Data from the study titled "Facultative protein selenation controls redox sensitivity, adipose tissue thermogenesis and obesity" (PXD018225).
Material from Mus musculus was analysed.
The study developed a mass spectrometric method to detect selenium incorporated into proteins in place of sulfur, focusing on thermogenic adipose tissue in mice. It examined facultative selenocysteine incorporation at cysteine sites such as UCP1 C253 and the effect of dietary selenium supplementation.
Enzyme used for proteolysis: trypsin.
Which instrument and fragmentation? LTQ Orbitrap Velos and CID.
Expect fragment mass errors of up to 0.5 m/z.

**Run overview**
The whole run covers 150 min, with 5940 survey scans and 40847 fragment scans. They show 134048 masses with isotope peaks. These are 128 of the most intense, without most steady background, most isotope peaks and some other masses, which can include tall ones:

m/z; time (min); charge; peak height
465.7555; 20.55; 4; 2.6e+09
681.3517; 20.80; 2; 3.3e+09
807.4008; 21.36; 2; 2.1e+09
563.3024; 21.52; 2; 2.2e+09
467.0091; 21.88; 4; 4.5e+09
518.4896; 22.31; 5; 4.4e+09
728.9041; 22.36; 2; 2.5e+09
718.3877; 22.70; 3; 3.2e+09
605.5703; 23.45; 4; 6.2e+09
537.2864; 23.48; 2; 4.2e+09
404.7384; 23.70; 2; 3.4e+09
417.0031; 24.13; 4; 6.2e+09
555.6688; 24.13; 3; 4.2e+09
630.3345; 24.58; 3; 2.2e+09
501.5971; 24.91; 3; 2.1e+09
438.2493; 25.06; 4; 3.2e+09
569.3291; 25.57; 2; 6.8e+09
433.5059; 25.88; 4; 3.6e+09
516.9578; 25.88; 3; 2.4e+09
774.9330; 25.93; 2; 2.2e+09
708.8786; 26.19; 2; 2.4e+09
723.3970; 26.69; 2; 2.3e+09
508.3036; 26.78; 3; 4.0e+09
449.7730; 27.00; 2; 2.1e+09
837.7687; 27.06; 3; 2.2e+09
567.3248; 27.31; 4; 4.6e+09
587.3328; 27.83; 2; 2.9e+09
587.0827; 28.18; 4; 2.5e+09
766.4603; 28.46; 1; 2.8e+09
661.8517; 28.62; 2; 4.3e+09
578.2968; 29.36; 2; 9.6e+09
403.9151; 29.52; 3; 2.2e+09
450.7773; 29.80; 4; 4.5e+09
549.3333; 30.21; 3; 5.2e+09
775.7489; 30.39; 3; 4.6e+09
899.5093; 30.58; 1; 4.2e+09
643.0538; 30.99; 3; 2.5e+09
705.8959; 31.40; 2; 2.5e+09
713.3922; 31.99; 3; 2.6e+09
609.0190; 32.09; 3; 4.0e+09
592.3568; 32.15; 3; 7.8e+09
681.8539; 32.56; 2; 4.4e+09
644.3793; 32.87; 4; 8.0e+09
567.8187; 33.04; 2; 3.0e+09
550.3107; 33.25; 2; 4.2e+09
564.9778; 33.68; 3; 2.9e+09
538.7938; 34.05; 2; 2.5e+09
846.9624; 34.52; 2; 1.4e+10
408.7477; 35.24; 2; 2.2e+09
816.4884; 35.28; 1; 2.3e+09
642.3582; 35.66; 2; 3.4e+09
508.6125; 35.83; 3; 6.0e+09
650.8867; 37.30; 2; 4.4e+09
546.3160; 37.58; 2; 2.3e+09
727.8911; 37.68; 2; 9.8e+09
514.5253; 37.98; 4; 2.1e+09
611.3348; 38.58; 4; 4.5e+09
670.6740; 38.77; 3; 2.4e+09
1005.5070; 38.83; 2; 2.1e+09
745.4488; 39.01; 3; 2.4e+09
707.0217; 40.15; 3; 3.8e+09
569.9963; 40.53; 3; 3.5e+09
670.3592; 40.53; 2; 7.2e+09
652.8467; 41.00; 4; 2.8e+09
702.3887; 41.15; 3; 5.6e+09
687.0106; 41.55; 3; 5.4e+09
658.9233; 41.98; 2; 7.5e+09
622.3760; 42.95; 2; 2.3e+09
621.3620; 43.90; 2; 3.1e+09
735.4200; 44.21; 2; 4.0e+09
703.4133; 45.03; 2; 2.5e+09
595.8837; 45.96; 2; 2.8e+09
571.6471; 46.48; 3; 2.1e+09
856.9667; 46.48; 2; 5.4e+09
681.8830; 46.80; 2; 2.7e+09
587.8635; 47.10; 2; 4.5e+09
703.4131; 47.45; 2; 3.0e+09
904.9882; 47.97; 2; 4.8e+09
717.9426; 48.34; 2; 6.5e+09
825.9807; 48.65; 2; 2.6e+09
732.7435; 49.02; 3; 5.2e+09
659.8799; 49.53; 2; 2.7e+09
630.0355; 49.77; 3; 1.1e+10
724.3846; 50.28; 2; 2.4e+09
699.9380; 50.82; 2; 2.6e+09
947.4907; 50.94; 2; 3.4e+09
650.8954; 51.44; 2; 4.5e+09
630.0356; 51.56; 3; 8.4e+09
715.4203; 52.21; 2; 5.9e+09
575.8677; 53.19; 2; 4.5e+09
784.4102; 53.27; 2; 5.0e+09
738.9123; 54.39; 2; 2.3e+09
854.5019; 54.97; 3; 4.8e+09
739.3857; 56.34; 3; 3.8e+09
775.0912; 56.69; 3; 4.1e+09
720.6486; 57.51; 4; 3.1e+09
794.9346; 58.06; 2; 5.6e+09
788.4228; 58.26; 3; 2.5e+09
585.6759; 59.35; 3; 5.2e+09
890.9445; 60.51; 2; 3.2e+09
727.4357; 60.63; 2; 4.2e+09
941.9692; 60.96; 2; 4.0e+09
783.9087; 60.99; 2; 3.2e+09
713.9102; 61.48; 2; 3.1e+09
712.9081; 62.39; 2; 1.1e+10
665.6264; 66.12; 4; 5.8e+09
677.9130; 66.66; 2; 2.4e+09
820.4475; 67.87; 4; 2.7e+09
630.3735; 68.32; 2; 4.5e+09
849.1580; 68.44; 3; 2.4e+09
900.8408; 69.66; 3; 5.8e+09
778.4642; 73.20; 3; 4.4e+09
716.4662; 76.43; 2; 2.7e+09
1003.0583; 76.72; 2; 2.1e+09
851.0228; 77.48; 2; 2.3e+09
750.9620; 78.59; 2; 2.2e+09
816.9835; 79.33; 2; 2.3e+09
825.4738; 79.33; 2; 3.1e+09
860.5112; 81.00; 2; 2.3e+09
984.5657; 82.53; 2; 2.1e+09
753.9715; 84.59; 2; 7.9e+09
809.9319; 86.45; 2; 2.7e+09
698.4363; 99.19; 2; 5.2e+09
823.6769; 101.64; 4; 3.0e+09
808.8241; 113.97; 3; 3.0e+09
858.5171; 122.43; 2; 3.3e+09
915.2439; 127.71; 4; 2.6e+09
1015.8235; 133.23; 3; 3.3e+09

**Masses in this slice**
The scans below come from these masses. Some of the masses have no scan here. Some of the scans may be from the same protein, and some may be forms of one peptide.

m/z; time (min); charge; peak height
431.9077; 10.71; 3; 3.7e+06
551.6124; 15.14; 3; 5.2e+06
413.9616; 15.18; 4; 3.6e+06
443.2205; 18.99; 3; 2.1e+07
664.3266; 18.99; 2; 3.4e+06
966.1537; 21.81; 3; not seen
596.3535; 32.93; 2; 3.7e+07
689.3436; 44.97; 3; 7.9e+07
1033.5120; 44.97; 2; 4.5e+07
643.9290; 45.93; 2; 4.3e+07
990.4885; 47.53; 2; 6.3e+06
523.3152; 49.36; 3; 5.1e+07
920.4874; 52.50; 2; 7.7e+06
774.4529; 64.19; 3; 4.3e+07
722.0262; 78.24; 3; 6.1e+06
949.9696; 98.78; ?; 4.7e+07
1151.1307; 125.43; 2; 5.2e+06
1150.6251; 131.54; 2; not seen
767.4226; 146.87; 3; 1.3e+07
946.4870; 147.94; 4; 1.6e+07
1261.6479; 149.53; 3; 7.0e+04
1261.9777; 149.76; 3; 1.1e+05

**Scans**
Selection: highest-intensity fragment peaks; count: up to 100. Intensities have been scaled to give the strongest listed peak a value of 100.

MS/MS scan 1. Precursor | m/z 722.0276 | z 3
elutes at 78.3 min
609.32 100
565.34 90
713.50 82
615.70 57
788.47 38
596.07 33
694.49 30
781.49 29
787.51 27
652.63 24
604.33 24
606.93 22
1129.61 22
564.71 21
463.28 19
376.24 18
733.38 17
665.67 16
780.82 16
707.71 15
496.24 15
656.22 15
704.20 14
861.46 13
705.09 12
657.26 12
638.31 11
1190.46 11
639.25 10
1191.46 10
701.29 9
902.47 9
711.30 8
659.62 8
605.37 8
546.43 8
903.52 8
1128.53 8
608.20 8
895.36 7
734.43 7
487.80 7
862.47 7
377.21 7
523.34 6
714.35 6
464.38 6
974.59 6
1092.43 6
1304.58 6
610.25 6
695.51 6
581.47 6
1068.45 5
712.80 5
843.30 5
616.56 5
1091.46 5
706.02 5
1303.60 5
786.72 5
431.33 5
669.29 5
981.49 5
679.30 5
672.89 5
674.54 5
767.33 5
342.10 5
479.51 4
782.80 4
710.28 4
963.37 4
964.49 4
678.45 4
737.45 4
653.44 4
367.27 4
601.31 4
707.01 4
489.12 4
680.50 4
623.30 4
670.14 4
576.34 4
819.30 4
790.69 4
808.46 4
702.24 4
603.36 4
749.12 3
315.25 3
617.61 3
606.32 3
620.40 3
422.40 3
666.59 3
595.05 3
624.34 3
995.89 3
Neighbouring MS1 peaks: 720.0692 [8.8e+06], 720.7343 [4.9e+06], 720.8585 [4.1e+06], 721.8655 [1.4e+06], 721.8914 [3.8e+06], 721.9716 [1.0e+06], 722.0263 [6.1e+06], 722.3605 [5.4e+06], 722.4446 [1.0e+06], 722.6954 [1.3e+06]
Assignments: y1 +K[TMT6plex] (376.24); y2 +C[Nethylmaleimide] (604.33); y3 +E (733.38); y4 +Q (861.46); y5 +L (974.59); y8^2 +EDV (659.62); y10^2 +DE (781.49); b3 +[TMT6plex]-ELM (603.36); b7 (1091.46); b8 +V (1190.46); b8^2 (596.07); b9 +L (1303.60); b9^2 (652.63); b11^2 +QE (780.82); y1 M+1 (377.21); y2 M+1 (605.37); y3 M+1 (734.43); y4 M+1 (862.47); b8 M+1 (1191.46)
Ranked matches: {"[TMT6plex]-ELMDEEDVLQEC[Nethylmaleimide]K[TMT6plex]": "90%"}
Source protein: Serine/threonine-protein phosphatase 6 regulatory subunit 3 (Ppp6r3, Q922D4)

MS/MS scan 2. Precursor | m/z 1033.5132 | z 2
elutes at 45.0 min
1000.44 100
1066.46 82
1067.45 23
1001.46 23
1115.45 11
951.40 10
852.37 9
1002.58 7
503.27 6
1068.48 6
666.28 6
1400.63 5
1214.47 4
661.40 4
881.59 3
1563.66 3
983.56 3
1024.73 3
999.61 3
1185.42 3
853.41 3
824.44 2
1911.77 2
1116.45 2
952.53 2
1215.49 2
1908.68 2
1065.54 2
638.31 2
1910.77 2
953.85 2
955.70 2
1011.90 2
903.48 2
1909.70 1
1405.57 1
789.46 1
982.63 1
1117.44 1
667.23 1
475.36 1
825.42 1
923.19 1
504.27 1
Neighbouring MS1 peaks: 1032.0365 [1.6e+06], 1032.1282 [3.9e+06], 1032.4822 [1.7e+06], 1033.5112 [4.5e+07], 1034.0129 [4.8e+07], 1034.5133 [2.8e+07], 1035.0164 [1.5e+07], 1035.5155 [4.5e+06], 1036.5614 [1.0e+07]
Assignments: y3 +GC[Nethylmaleimide]K[TMT6plex] (661.40); y4 +Q (789.46); y5 +N (903.48); y6 +P (1000.44); y7 +D (1115.45); y8 +V (1214.47); y9 +W (1400.63); y10 +Y (1563.66); b3 +[TMT6plex]-SGE (503.27); b4 +Y (666.28); b5 +W (852.37); b6 +V (951.40); b7 +D (1066.46); b10 +PNQ (1405.57); y6-17 (983.56); a4 (638.31); a5 (824.44); b3 M+1 (504.27); b4 M+1 (667.23); b5 M+1 (853.41); b6 M+1 (952.53); y6 M+1 (1001.46); b7 M+1 (1067.45); y7 M+1 (1116.45); y8 M+1 (1215.49)
Ranked matches: {"[TMT6plex]-SGEYWVDPNQGC[Nethylmaleimide]K[TMT6plex]": "99%"}
Source protein: Collagen alpha-1(III) chain (Col3a1, P08121)

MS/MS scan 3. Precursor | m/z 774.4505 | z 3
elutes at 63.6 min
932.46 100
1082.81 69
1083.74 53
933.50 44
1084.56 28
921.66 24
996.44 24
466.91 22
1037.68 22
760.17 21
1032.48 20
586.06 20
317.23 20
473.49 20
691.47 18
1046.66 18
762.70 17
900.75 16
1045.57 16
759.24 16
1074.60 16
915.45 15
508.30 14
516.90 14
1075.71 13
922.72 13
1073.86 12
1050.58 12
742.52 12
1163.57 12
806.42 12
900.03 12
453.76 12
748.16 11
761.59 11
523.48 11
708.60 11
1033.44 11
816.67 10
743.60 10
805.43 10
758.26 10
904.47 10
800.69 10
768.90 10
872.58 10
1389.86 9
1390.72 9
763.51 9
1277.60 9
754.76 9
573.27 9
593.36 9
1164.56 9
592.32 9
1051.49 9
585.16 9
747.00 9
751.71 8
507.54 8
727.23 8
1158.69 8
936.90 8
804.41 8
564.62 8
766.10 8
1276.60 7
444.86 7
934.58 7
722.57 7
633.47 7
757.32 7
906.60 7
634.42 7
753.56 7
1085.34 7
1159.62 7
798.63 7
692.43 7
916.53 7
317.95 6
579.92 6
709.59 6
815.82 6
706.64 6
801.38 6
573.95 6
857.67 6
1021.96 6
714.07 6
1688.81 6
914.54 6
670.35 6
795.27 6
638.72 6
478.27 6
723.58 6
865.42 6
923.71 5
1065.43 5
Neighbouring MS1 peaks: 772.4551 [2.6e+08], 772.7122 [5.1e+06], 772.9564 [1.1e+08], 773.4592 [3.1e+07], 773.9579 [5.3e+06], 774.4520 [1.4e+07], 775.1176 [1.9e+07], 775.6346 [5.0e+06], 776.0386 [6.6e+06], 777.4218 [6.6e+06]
Assignments: y3 +TK[TMT6plex]R (633.47); y3^2 (317.23); y6 +PSD (932.46); y7 +L (1045.57); y7^2 (523.48); y8 +L (1158.69); y8^2 (579.92); y11^2 +GSL (708.60); y12^2 +T (759.24); y13^2 +N (815.82); y14^2 +V (865.42); y16^2 +FN (996.44); b2 +[TMT6plex]-TF (478.27); b3 +N (592.32); b4 +V (691.47); b5 +N (805.43); b6 +T (906.60); b8 +GS (1050.58); b9 +L (1163.57); b10 +L (1276.60); b10^2 (638.72); b11 +L (1389.86); b14 +PSD (1688.81); b16^2 +TK[TMT6plex] (1074.60); y6-18 (914.54); y6-17 (915.45); b8-18 (1032.48); b8-18^2 (516.90); b9-18^2 (573.27); y10^3 or b6^2 (453.76); y6^2 or y11-18^3 (466.91); b4 M+1 (692.43); y6-17 M+1 (916.53); y6 M+1 (933.50); b8-18 M+1 (1033.44); b8 M+1 (1051.49); y8 M+1 (1159.62); b9 M+1 (1164.56); b11 M+1 (1390.72)
Ranked matches: {"[TMT6plex]-TFNVNTGSLLLPSDTK[TMT6plex]R": "99%"}
Source protein: X-ray repair cross-complementing protein 6 (Xrcc6, P23475)

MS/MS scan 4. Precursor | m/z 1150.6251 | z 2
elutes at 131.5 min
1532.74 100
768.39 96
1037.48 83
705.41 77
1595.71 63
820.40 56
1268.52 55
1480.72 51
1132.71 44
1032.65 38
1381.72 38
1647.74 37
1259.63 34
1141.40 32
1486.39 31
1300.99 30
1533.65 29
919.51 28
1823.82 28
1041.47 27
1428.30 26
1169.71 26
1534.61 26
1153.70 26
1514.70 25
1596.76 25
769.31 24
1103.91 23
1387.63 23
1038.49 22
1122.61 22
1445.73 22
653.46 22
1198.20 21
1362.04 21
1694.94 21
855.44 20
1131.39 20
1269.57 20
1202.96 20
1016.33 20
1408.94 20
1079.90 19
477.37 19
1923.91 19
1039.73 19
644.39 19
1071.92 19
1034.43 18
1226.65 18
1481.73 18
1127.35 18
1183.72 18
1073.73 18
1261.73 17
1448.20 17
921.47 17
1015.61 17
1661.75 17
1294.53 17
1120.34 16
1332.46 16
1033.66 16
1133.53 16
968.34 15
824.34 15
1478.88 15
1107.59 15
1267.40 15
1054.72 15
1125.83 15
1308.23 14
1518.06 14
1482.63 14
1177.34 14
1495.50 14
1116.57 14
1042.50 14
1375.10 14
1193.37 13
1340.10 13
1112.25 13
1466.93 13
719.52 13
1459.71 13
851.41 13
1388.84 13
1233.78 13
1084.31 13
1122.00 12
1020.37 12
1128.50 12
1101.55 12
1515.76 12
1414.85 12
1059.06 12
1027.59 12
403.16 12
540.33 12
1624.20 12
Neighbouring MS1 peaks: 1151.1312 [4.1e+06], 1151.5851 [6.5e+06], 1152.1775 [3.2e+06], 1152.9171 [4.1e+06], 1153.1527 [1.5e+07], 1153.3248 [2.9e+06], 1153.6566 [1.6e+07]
Assignments: y2 +TK[TMT6plex] (477.37); y4 +VE (705.41); y5 +D (820.40); y6 +V (919.51); y7 +L (1032.65); y9 +QV (1259.63); y11 +GE (1445.73); y12 +S (1532.74); y13 +D (1647.74); y13^2 (824.34); y15 +YL (1923.91); b2 +[TMT6plex]-FY (540.33); b3 +L (653.46); b4 +D (768.39); b5 +S (855.44); b7 +GE (1041.47); b9 +QV (1268.52); b10 +L (1381.72); b11 +V (1480.72); b12 +D (1595.71); b13 +V (1694.94); b14 +E (1823.82); precursor-18^2 (1141.40); b4 M+1 (769.31); y7 M+1 (1033.66); b7 M+1 (1042.50); b9 M+1 (1269.57); b11 M+1 (1481.73); y12 M+1 (1533.65); b12 M+1 (1596.76)
Ranked matches: {"[TMT6plex]-FYLDSGEQVLVDVETK[TMT6plex]": "99%"}
Source protein: Small ribosomal subunit protein mS25 (Mrps25, Q9D125)

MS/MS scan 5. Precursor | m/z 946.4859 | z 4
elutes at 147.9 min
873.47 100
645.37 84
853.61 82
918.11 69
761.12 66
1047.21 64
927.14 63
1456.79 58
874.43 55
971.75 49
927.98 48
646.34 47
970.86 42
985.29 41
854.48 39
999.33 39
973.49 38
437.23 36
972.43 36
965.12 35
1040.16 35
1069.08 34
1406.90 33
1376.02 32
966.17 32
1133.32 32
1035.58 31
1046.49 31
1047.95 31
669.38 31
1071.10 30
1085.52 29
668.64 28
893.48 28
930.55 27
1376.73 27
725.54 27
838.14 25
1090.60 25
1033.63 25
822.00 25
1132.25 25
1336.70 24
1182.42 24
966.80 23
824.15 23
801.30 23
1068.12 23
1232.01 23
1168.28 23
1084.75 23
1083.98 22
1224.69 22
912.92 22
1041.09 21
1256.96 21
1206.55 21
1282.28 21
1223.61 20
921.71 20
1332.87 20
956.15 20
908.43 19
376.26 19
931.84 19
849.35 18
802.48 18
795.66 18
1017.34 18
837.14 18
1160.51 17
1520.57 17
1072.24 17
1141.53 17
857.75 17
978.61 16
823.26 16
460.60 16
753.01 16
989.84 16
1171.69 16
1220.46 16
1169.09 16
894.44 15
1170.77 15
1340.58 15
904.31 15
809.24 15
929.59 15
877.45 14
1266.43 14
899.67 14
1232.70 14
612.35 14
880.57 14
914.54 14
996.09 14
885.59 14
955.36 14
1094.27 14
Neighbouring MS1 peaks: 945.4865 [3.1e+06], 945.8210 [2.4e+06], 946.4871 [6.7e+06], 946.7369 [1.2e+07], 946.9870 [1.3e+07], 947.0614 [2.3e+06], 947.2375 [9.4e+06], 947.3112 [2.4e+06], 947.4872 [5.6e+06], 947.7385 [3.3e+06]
Assignments: y1 +K[TMT6plex] (376.26); y4 +PDG (645.37); y5 +C[Nethylmaleimide] (873.47); y5^2 (437.23); y6 +V (972.43); y7 +L (1085.52); y18^2 (1068.12); y19^2 +Q (1132.25); b6 (893.48); b9 +QSD (1223.61); b10 +I (1336.70); b12 +LA (1520.57); b15^2 +QGF (927.14); b17^2 +GS (999.33); b19^2 +LG (1083.98); b15-18^2 (918.11); b18-18^2 (1046.49); b16^2 or y6-17 (955.36); b9-17 or b21^2 (1206.55); y4 M+1 (646.34); y5 M+1 (874.43); b6 M+1 (894.44)
Ranked matches: {"[TMT6plex]-NYDGDVQSDILAQGFGSLGLMTSVLVC[Nethylmaleimide]PDGK[TMT6plex]": "90%"}
Source protein: Isocitrate dehydrogenase [NADP], mitochondrial (Idh2, P54071)

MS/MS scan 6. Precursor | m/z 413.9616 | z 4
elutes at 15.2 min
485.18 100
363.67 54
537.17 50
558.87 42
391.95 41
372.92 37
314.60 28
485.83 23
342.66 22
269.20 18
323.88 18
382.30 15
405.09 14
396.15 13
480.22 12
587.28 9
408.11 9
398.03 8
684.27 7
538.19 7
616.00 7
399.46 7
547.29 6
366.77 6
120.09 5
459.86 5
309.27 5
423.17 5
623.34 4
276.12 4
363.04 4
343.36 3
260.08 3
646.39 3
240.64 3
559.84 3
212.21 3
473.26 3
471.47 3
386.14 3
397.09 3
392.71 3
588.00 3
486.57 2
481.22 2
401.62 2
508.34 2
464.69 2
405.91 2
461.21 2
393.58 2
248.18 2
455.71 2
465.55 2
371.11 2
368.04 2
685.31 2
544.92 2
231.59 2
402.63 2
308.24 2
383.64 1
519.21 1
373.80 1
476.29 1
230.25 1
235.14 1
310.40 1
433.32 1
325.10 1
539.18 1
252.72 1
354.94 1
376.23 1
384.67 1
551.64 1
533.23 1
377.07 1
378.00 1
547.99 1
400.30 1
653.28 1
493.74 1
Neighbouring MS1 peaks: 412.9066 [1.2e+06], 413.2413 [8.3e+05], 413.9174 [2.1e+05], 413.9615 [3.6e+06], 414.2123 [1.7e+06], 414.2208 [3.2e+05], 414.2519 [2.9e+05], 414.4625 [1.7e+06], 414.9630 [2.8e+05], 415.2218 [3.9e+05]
Assignments: y2 +TR (276.12); y3 +M[Oxidation] (423.17); y4 +G (480.22); y5 +G (537.17); y5^2 (269.20); y6 +F (684.27); y6^2 (342.66); y8^2 +PF (464.69); b4^2 (363.67); b6^2 +PF (485.18); b6^3 (323.88); b7^2 +F (558.87); b7^3 (372.92); b8^2 +G (587.28); b8^3 (391.95); b9^2 +G (616.00); y3-18 or b9-18^3 (405.09); imm(F) (120.09); y4 M+1 (481.22); y5 M+1 (538.19); y6 M+1 (685.31)
Ranked matches: {"[TMT6plex]-SHRDPFFGGM[Oxidation]TR": "99%"}
Source protein: HCLS1-associated protein X-1 (Hax1, O35387)

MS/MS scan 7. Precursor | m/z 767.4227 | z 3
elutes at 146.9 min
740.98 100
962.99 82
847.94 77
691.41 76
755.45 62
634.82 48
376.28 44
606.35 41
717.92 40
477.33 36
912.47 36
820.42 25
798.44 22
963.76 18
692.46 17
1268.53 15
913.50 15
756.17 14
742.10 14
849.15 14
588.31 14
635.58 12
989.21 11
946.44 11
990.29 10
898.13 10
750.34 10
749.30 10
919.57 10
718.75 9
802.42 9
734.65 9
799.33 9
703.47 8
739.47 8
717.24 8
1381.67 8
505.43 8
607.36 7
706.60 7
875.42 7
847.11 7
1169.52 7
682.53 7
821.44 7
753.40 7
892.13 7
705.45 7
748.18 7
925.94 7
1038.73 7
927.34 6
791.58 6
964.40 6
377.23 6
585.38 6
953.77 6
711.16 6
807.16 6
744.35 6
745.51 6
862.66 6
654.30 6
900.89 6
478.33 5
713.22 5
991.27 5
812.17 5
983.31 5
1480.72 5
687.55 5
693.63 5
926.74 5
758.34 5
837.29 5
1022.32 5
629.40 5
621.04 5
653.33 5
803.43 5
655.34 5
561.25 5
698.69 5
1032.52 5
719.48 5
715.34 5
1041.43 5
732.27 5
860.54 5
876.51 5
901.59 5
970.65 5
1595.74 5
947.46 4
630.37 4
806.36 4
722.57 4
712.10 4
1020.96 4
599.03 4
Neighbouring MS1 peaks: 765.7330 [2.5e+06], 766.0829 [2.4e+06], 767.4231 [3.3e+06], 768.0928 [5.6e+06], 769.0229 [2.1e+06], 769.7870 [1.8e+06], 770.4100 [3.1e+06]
Same neutral mass as scan 4, in a different charge state, but 15 min later. Recurring here: that scan's b10, b11, b12, y2, y4, y5, y6 and y7.
Assignments: y1 +K[TMT6plex] (376.28); y2 +T (477.33); y3 +E (606.35); y4 +V (705.45); y5 +D (820.42); y6 +V (919.57); y7 +L (1032.52); b3 +[TMT6plex]-FYL (653.33); b7 (1041.43); b8 +Q (1169.52); b8^2 (585.38); b9 +V (1268.53); b9^2 (634.82); b10 +L (1381.67); b10^2 (691.41); b11 +V (1480.72); b11^2 (740.98); b12 +D (1595.74); b12^2 (798.44); b13^2 +V (847.94); y3-18 (588.31); y5-18 (802.42); y6-18 (901.59); b4-18 (750.34); b6 or b14^2 (912.47); b15^2 or y15^2 (962.99); y2 M+1 (478.33); y3 M+1 (607.36); y5 M+1 (821.44)
Ranked matches: {"[TMT6plex]-FYLDSGEQVLVDVETK[TMT6plex]": "99%"}
Source protein: Small ribosomal subunit protein mS25 (Mrps25, Q9D125)

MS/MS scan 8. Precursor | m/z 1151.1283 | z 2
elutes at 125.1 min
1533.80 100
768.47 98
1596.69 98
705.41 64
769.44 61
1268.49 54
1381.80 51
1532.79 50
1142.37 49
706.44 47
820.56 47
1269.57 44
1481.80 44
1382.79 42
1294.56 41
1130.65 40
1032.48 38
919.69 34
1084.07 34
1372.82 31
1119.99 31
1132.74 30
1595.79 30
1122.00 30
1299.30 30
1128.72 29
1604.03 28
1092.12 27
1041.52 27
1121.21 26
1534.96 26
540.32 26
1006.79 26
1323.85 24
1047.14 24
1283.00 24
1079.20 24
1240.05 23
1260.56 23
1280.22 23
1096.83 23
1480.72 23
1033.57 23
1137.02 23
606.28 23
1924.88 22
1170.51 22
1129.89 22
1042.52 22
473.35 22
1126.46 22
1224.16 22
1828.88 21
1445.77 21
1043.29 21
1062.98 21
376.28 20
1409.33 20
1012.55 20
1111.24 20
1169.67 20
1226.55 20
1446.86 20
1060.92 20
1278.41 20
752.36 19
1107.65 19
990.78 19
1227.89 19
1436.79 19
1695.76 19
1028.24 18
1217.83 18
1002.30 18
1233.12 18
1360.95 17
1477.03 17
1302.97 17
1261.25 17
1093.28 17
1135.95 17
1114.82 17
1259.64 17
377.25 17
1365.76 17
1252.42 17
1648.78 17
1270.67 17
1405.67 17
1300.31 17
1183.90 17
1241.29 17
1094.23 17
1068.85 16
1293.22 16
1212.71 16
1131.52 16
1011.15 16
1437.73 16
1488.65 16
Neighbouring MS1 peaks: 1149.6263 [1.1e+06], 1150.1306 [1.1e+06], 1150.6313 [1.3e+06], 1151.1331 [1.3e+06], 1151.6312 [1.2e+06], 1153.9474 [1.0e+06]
Against scan 7, the neutral mass is about 1.00 Da heavier. Shared peaks include scan 7's b7, y1, y3, y4, y5, y6 and y7.
Assignments: y1 +K[TMT6plex] (376.28); y3 +ET (606.28); y4 +V (705.41); y5 +D (820.56); y6 +V (919.69); y7 +L (1032.48); y9 +Q[Deamidated]V (1260.56); y12 +SGE (1533.80); y13 +D (1648.78); y15 +YL (1924.88); b2 +[TMT6plex]-FY (540.32); b4 +LD (768.47); b7 +SGE (1041.52); b8 +Q[Deamidated] (1170.51); b11 +VLV (1481.80); b12 +D (1596.69); b13 +V (1695.76); b10-17 (1365.76); precursor-18^2 (1142.37); b4 M+1 (769.44); y7 M+1 (1033.57); b7 M+1 (1042.52); y12 M+1 (1534.96)
Ranked matches: {"[TMT6plex]-FYLDSGEQ[Deamidated]VLVDVETK[TMT6plex]": "55%", "[TMT6plex]-FYLDSGEQVLVDVETK[TMT6plex] at M+1": "25%", "another sequence or form": "20%"}
The 1 Da shift has two readings: isotope or deamidation.
Source protein: Small ribosomal subunit protein mS25 (Mrps25, Q9D125), if the peptide is right

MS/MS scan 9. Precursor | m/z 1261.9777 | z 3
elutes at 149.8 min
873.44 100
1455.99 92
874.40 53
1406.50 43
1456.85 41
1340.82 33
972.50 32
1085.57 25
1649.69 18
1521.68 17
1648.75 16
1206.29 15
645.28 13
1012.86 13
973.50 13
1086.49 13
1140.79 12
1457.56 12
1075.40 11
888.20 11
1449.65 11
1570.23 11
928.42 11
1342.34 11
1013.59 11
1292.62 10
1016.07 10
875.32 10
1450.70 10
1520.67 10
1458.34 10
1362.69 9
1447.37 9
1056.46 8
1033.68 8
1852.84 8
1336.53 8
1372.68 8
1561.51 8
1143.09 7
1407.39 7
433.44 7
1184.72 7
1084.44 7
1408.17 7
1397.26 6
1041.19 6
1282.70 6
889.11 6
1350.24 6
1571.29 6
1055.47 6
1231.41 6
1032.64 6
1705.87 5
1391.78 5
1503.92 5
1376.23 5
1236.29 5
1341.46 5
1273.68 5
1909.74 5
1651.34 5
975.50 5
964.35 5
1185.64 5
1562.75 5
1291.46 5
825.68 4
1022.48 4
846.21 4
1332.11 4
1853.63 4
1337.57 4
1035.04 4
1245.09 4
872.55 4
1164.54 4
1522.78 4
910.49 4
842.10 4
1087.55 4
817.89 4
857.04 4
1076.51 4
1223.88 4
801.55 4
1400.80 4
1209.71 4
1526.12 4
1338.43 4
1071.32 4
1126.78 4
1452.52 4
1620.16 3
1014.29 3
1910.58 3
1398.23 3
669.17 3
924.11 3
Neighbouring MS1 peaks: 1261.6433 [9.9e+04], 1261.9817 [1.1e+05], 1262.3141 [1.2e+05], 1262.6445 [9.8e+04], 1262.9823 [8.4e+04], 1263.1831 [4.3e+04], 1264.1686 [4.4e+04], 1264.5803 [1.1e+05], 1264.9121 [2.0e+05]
Assignments: y4 (645.28); y5 +C[Nethylmaleimide] (873.44); y6 +V (972.50); y7 +L (1085.57); y8 +V (1184.72); y10 +TS (1372.68); b7 (1022.48); b12 (1521.68); b13 +Q (1649.69); b18^2 (1056.46); b20^2 +GL (1140.79); b24^2 (1350.24); b25^2 +L (1406.50); b26^2 +V (1455.99); b27^2 +C[Nethylmaleimide] (1570.23); y15-18^2 (928.42); b19-18^2 (1075.40); b26-18^2 (1447.37); y5 M+1 (874.40); y6 M+1 (973.50); y7 M+1 (1086.49); y8 M+1 (1185.64); b12 M+1 (1522.78)
Ranked matches: {"[TMT6plex]-N[Deamidated]YDGDVQSDILAQGFGSLGLMTSVLVC[Nethylmaleimide]PDGK[TMT6plex]": "45%", "[TMT6plex]-NYDGDVQSDILAQGFGSLGLMTSVLVC[Nethylmaleimide]PDGK[TMT6plex] at M+1": "25%", "[TMT6plex]-NYDGDVQ[Deamidated]SDILAQGFGSLGLMTSVLVC[Nethylmaleimide]PDGK[TMT6plex]": "25%"}
Source protein: Isocitrate dehydrogenase [NADP], mitochondrial (Idh2, P54071)

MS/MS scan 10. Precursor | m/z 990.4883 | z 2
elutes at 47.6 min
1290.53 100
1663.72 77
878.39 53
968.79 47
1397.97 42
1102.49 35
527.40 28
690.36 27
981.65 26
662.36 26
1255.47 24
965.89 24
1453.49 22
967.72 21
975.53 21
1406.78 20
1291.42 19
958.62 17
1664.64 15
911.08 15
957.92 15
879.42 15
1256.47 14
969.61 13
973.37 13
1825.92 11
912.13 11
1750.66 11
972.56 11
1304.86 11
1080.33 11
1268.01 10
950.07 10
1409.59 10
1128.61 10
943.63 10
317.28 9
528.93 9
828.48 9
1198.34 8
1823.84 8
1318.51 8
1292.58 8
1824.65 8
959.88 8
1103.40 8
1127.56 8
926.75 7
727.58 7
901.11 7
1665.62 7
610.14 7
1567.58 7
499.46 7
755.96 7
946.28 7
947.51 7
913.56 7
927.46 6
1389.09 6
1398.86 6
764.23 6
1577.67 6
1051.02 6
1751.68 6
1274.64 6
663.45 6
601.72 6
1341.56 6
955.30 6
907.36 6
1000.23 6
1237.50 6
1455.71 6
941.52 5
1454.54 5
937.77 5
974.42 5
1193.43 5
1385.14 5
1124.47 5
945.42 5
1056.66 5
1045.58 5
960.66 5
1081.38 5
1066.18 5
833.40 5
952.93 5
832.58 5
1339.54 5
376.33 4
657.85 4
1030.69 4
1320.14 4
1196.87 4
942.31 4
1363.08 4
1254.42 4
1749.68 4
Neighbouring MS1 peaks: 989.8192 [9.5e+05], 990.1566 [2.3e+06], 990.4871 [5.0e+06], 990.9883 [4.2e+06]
Assignments: y7 (878.39); y9 +SD (1080.33); y10 +L (1193.43); y11 +P (1290.53); y12 +Y (1453.49); y14 +PI (1663.72); y14^2 (832.58); b1 +[TMT6plex]-S (317.28); b3 +PI (527.40); b4 +Y (690.36); b8 (1102.49); b10 +SE (1318.51); b13 +TSA (1577.67); a3 (499.46); y5 or a4 (662.36); precursor-18^2 (981.65); y7 M+1 (879.42); y9 M+1 (1081.38); b8 M+1 (1103.40); y11 M+1 (1291.42); y12 M+1 (1454.54); y14 M+1 (1664.64)
Ranked matches: {"[TMT6plex]-SPIYPLSDSETSAC[Nethylmaleimide]R": "99%"}
Source protein: DENN domain-containing protein 2B (Dennd2b, Q924W7)

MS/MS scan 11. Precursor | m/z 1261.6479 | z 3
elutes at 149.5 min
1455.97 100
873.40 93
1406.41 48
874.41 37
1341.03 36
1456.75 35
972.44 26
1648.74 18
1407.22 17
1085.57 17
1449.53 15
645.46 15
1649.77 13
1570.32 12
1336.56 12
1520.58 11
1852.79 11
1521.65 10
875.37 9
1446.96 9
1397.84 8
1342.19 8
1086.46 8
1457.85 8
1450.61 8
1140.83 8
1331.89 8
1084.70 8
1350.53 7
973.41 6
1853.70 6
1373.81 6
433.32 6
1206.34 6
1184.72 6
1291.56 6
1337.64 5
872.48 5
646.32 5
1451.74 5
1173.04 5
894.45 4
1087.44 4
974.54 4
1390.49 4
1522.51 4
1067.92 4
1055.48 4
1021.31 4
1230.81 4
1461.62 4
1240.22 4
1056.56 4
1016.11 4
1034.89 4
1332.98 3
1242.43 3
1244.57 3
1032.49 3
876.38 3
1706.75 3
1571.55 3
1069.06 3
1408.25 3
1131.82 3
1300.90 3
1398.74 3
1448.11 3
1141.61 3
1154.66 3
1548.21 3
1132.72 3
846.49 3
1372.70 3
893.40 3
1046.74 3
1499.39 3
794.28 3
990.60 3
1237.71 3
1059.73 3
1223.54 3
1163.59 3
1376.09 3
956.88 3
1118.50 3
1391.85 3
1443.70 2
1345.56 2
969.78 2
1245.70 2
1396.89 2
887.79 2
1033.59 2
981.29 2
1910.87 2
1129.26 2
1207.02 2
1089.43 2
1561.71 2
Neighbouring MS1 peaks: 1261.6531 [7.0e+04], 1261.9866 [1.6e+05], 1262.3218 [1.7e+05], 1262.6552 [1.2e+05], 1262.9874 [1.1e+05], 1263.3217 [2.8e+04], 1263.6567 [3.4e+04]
The same neutral mass as scan 5, at another charge, but 2 min later. The peaks in common include scan 5's b9, b10, b12, y4, y5, y6, y7 and y18^2.
Assignments: y2 +GK[TMT6plex] (433.32); y4 +PD (645.46); y5 +C[Nethylmaleimide] (873.40); y6 +V (972.44); y7 +L (1085.57); y8 +V (1184.72); y10 +TS (1372.70); y18^2 (1067.92); b5 (794.28); b6 +V (893.40); b9 +QSD (1223.54); b10 +I (1336.56); b11 +L (1449.53); b12 +A (1520.58); b13 +Q (1648.74); b15 +GF (1852.79); b18^2 +GSL (1055.48); b25^2 (1406.41); b26^2 +V (1455.97); b24-18^2 (1341.03); b26-18^2 (1446.96); y4 M+1 (646.32); y5 M+1 (874.41); y6 M+1 (973.41); y7 M+1 (1086.46); b10 M+1 (1337.64); b11 M+1 (1450.61); b12 M+1 (1521.65); b13 M+1 (1649.77); b15 M+1 (1853.70)
Ranked matches: {"[TMT6plex]-NYDGDVQSDILAQGFGSLGLMTSVLVC[Nethylmaleimide]PDGK[TMT6plex]": "99%"}
Source protein: Isocitrate dehydrogenase [NADP], mitochondrial (Idh2, P54071)

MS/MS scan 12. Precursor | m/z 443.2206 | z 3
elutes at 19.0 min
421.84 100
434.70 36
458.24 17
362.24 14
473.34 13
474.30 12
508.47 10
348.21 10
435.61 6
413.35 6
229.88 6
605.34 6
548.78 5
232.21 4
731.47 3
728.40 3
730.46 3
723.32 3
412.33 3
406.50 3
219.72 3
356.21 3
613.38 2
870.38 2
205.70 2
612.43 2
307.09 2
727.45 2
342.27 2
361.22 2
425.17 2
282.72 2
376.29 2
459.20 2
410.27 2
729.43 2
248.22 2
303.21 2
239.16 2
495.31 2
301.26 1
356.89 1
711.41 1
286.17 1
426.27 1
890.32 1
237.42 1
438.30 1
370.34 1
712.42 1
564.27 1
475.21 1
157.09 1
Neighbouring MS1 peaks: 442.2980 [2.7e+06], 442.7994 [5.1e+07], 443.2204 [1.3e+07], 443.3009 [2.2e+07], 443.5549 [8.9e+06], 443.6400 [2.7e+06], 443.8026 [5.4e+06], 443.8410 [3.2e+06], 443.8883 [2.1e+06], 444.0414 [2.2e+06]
Assignments: y2 +GR (232.21); y4 +PE (458.24); y4^2 (229.88); y5 +F (605.34); b2^2 +[TMT6plex]-AH (219.72); b4 +GC[Nethylmaleimide] (723.32); b4^2 (362.24); b5 +F (870.38); b7^2 +PE (548.78); y4 M+1 (459.20)
Ranked matches: {"[TMT6plex]-AHGC[Nethylmaleimide]FPEGR": "99%"}
Source protein: Interferon regulatory factor 2-binding protein 2 (Irf2bp2, E9Q1P8)

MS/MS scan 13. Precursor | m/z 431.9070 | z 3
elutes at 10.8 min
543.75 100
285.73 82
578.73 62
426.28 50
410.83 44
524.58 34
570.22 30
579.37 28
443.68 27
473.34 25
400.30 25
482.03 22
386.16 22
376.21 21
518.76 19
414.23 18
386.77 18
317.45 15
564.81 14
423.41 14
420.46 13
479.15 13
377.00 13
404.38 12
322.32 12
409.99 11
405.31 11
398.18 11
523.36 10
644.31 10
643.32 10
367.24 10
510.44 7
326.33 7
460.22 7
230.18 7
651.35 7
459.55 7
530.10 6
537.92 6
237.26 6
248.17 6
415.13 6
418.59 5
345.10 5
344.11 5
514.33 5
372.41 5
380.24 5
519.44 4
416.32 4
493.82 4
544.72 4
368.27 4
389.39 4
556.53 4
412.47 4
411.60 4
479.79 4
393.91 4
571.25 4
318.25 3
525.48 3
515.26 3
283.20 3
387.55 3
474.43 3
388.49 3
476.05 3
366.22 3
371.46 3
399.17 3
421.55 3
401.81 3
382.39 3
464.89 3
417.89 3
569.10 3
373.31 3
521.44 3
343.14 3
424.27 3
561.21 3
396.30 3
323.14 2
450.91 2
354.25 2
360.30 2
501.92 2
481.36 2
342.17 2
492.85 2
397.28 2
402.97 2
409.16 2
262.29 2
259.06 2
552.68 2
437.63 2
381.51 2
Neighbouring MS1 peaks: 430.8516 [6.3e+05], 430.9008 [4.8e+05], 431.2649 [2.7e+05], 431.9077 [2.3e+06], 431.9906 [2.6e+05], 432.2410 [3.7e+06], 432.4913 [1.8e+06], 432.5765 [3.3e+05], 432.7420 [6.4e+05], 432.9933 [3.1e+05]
Assignments: y1 +K[TMT6plex] (376.21); y2 +F (523.36); y7^2 (518.76); b3 +[Acetyl]-SQS (345.10); b4 +Q (473.34); b7^2 +NAI (386.16); precursor-18^3 (426.28); b4 M+1 (474.43)
Ranked matches: {"[Acetyl]-SQSQNAIFK[TMT6plex]": "90%"}
Source protein: Trafficking protein, kinesin binding 2 (Trak2, Q6P9N8)

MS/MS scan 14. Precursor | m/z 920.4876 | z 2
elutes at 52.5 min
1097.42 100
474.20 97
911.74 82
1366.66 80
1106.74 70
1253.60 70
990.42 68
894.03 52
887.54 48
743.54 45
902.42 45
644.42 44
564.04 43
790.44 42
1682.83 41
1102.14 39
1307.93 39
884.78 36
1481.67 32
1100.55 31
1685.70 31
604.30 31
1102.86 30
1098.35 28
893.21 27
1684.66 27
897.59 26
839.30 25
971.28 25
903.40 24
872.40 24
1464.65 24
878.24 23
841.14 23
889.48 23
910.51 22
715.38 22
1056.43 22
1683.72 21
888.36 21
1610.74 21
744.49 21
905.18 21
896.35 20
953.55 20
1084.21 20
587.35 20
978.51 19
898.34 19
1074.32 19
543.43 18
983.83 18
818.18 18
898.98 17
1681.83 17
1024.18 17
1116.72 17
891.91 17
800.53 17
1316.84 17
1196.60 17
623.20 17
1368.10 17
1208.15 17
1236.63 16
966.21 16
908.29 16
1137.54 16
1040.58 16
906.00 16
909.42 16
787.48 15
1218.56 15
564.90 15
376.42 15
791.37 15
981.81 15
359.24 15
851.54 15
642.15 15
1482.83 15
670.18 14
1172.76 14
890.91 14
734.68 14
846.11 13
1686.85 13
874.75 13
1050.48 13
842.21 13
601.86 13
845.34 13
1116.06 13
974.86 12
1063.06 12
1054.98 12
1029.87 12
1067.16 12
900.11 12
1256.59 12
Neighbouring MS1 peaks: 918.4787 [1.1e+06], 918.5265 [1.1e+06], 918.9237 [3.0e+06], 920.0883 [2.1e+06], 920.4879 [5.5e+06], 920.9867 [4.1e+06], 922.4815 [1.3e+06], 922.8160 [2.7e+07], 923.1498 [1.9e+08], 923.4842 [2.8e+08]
Assignments: y2 +C[Nethylmaleimide]K[TMT6plex] (604.30); y4 +SV (790.44); y5 +Y (953.55); y6 +S (1040.58); y7 +G (1097.42); y8 +V (1196.60); y9 +G (1253.60); y10 +I (1366.66); y11 +D (1481.67); b2 +[TMT6plex]-ED (474.20); b3 +I (587.35); b4 +G (644.42); b5 +V (743.54); b6 +G (800.53); b7 +S (887.54); b8 +Y (1050.48); b9 +S (1137.54); b10 +V (1236.63); b11 +C[Nethylmaleimide] (1464.65); b10-18 (1218.56); a5 (715.38); b1 or y1-17 (359.24); precursor-18^2 (911.74); b5 M+1 (744.49); y4 M+1 (791.37); b7 M+1 (888.36); y7 M+1 (1098.35); y11 M+1 (1482.83)
Ranked matches: {"[TMT6plex]-EDIGVGSYSVC[Nethylmaleimide]K[TMT6plex]": "99%"}
Source protein: Ribosomal protein S6 kinase alpha-3 (Rps6ka3, P18654) (or a close relative)

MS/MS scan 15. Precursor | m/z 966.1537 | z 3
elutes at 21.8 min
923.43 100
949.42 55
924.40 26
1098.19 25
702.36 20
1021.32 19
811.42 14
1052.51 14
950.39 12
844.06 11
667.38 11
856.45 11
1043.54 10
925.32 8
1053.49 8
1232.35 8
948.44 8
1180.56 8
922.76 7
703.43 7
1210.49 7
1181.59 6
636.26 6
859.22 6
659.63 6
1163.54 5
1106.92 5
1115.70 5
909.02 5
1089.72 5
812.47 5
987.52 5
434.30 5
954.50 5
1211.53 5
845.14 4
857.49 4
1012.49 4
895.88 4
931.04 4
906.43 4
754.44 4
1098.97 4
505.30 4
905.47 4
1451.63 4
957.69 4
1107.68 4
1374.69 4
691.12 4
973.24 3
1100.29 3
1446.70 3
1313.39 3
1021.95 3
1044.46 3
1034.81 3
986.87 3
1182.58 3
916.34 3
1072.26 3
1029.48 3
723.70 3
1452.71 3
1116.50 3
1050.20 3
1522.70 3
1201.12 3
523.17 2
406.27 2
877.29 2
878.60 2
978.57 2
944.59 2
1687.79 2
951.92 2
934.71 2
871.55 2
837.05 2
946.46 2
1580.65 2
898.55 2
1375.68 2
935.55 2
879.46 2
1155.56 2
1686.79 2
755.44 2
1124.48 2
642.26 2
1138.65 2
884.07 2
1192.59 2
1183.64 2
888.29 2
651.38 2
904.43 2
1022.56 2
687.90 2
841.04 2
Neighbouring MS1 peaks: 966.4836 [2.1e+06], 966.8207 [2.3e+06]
Assignments: y7 (667.38); y8 +S (754.44); y9 +G (811.42); y12 +GAI (1052.51); y13 +Q (1180.56); y15 +GH (1374.69); y19 (1686.79); y19^2 (844.06); y23^2 (1021.32); y25^2 +PG (1098.19); b2 +[TMT6plex]-GF (434.30); b5 +PGN (702.36); b7 +PG (856.45); b11 (1210.49); b14 +P[Oxidation]GA (1451.63); b15 +A (1522.70); b18^2 +GHQ (923.43); b21^2 +GAI (1043.54); b23^2 +GS (1115.70); y10-18 (906.43); b5 M+1 (703.43); y8 M+1 (755.44); y9 M+1 (812.47); b7 M+1 (857.49); y12 M+1 (1053.49); y13 M+1 (1181.59); b11 M+1 (1211.53); y15 M+1 (1375.68); b14 M+1 (1452.71); y19 M+1 (1687.79)
Ranked matches: {"[TMT6plex]-GFPGNPGPP[Oxidation]GSP[Oxidation]GAAGHQGAIGSP[Oxidation]GPAGPR": "65%", "another sequence or form": "35%"}
Source protein: Collagen alpha-1(III) chain (Col3a1, P08121), if the peptide is right

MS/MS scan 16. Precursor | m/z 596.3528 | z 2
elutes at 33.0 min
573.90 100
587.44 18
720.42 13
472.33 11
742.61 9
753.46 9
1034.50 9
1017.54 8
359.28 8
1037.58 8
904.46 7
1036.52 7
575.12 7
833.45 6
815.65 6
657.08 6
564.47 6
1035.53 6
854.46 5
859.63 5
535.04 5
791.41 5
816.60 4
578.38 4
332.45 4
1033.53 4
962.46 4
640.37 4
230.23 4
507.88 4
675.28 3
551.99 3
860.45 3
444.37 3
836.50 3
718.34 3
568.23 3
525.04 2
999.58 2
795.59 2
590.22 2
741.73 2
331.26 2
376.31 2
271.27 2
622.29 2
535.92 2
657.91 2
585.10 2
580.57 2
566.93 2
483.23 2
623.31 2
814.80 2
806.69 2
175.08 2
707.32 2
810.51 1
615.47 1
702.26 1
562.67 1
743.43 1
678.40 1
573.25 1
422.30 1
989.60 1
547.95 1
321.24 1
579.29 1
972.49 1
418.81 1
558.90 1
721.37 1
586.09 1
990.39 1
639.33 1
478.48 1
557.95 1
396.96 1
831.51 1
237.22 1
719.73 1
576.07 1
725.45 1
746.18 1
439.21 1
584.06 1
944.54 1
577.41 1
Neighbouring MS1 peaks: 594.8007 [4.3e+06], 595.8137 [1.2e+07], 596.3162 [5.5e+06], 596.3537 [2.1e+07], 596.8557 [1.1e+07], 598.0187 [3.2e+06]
Assignments: y6 (720.42); y7 +I (833.45); b1 +[TMT6plex]-E (359.28); b2 +I (472.33); b4 +PA (640.37); b5 +I (753.46); b6 +T (854.46); b7 +Y (1017.54); b4-18 (622.29); b6-18 (836.50); b7-18 (999.58); a1 (331.26); a2 (444.37); precursor-18^2 (587.44); y6 M+1 (721.37)
Ranked matches: {"[TMT6plex]-EIPAITYR": "99%"}
Source protein: Sushi, von Willebrand factor type A, EGF and pentraxin domain-containing protein 1 (Svep1, A2AVA0)

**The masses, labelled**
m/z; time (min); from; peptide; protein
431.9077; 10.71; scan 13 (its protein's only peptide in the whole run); [Acetyl]-SQSQNAIFK[TMT6plex]; Trak2 (rests on one peptide)
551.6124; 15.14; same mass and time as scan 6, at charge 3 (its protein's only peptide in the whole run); [TMT6plex]-SHRDPFFGGM[Oxidation]TR; Hax1 (rests on one peptide)
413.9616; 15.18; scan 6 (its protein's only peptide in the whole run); [TMT6plex]-SHRDPFFGGM[Oxidation]TR; Hax1 (rests on one peptide)
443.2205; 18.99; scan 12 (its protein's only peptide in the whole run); [TMT6plex]-AHGC[Nethylmaleimide]FPEGR; Irf2bp2 (rests on one peptide)
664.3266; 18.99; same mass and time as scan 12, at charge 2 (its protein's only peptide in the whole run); [TMT6plex]-AHGC[Nethylmaleimide]FPEGR; Irf2bp2 (rests on one peptide)
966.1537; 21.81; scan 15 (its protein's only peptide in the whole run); [TMT6plex]-GFPGNPGPP[Oxidation]GSP[Oxidation]GAAGHQGAIGSP[Oxidation]GPAGPR (uncertain); Col3a1, if the peptide is right (rests on one peptide)
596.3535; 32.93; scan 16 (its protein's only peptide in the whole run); [TMT6plex]-EIPAITYR; Svep1 (rests on one peptide)
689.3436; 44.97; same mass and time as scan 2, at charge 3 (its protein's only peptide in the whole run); [TMT6plex]-SGEYWVDPNQGC[Nethylmaleimide]K[TMT6plex]; Col3a1 (rests on one peptide)
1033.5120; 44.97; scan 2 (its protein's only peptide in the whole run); [TMT6plex]-SGEYWVDPNQGC[Nethylmaleimide]K[TMT6plex]; Col3a1 (rests on one peptide)
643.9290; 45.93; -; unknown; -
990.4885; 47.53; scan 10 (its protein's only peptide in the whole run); [TMT6plex]-SPIYPLSDSETSAC[Nethylmaleimide]R; Dennd2b (rests on one peptide)
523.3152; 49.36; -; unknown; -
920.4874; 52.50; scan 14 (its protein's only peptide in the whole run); [TMT6plex]-EDIGVGSYSVC[Nethylmaleimide]K[TMT6plex]; Rps6ka3 (or a close relative) (rests on one peptide)
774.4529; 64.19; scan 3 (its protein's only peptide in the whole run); [TMT6plex]-TFNVNTGSLLLPSDTK[TMT6plex]R; Xrcc6 (rests on one peptide)
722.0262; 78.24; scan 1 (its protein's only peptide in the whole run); [TMT6plex]-ELMDEEDVLQEC[Nethylmaleimide]K[TMT6plex]; Ppp6r3 (rests on one peptide)
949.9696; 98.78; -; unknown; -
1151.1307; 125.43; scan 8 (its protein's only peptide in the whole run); [TMT6plex]-FYLDSGEQ[Deamidated]VLVDVETK[TMT6plex] (uncertain); Mrps25, if the peptide is right (rests on one peptide)
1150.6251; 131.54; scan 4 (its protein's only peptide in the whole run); [TMT6plex]-FYLDSGEQVLVDVETK[TMT6plex]; Mrps25 (rests on one peptide)
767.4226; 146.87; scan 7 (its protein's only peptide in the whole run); [TMT6plex]-FYLDSGEQVLVDVETK[TMT6plex]; Mrps25 (rests on one peptide)
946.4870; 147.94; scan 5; [TMT6plex]-NYDGDVQSDILAQGFGSLGLMTSVLVC[Nethylmaleimide]PDGK[TMT6plex]; Idh2
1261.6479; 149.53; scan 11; [TMT6plex]-NYDGDVQSDILAQGFGSLGLMTSVLVC[Nethylmaleimide]PDGK[TMT6plex]; Idh2
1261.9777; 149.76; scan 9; [TMT6plex]-N[Deamidated]YDGDVQSDILAQGFGSLGLMTSVLVC[Nethylmaleimide]PDGK[TMT6plex] (modification uncertain); Idh2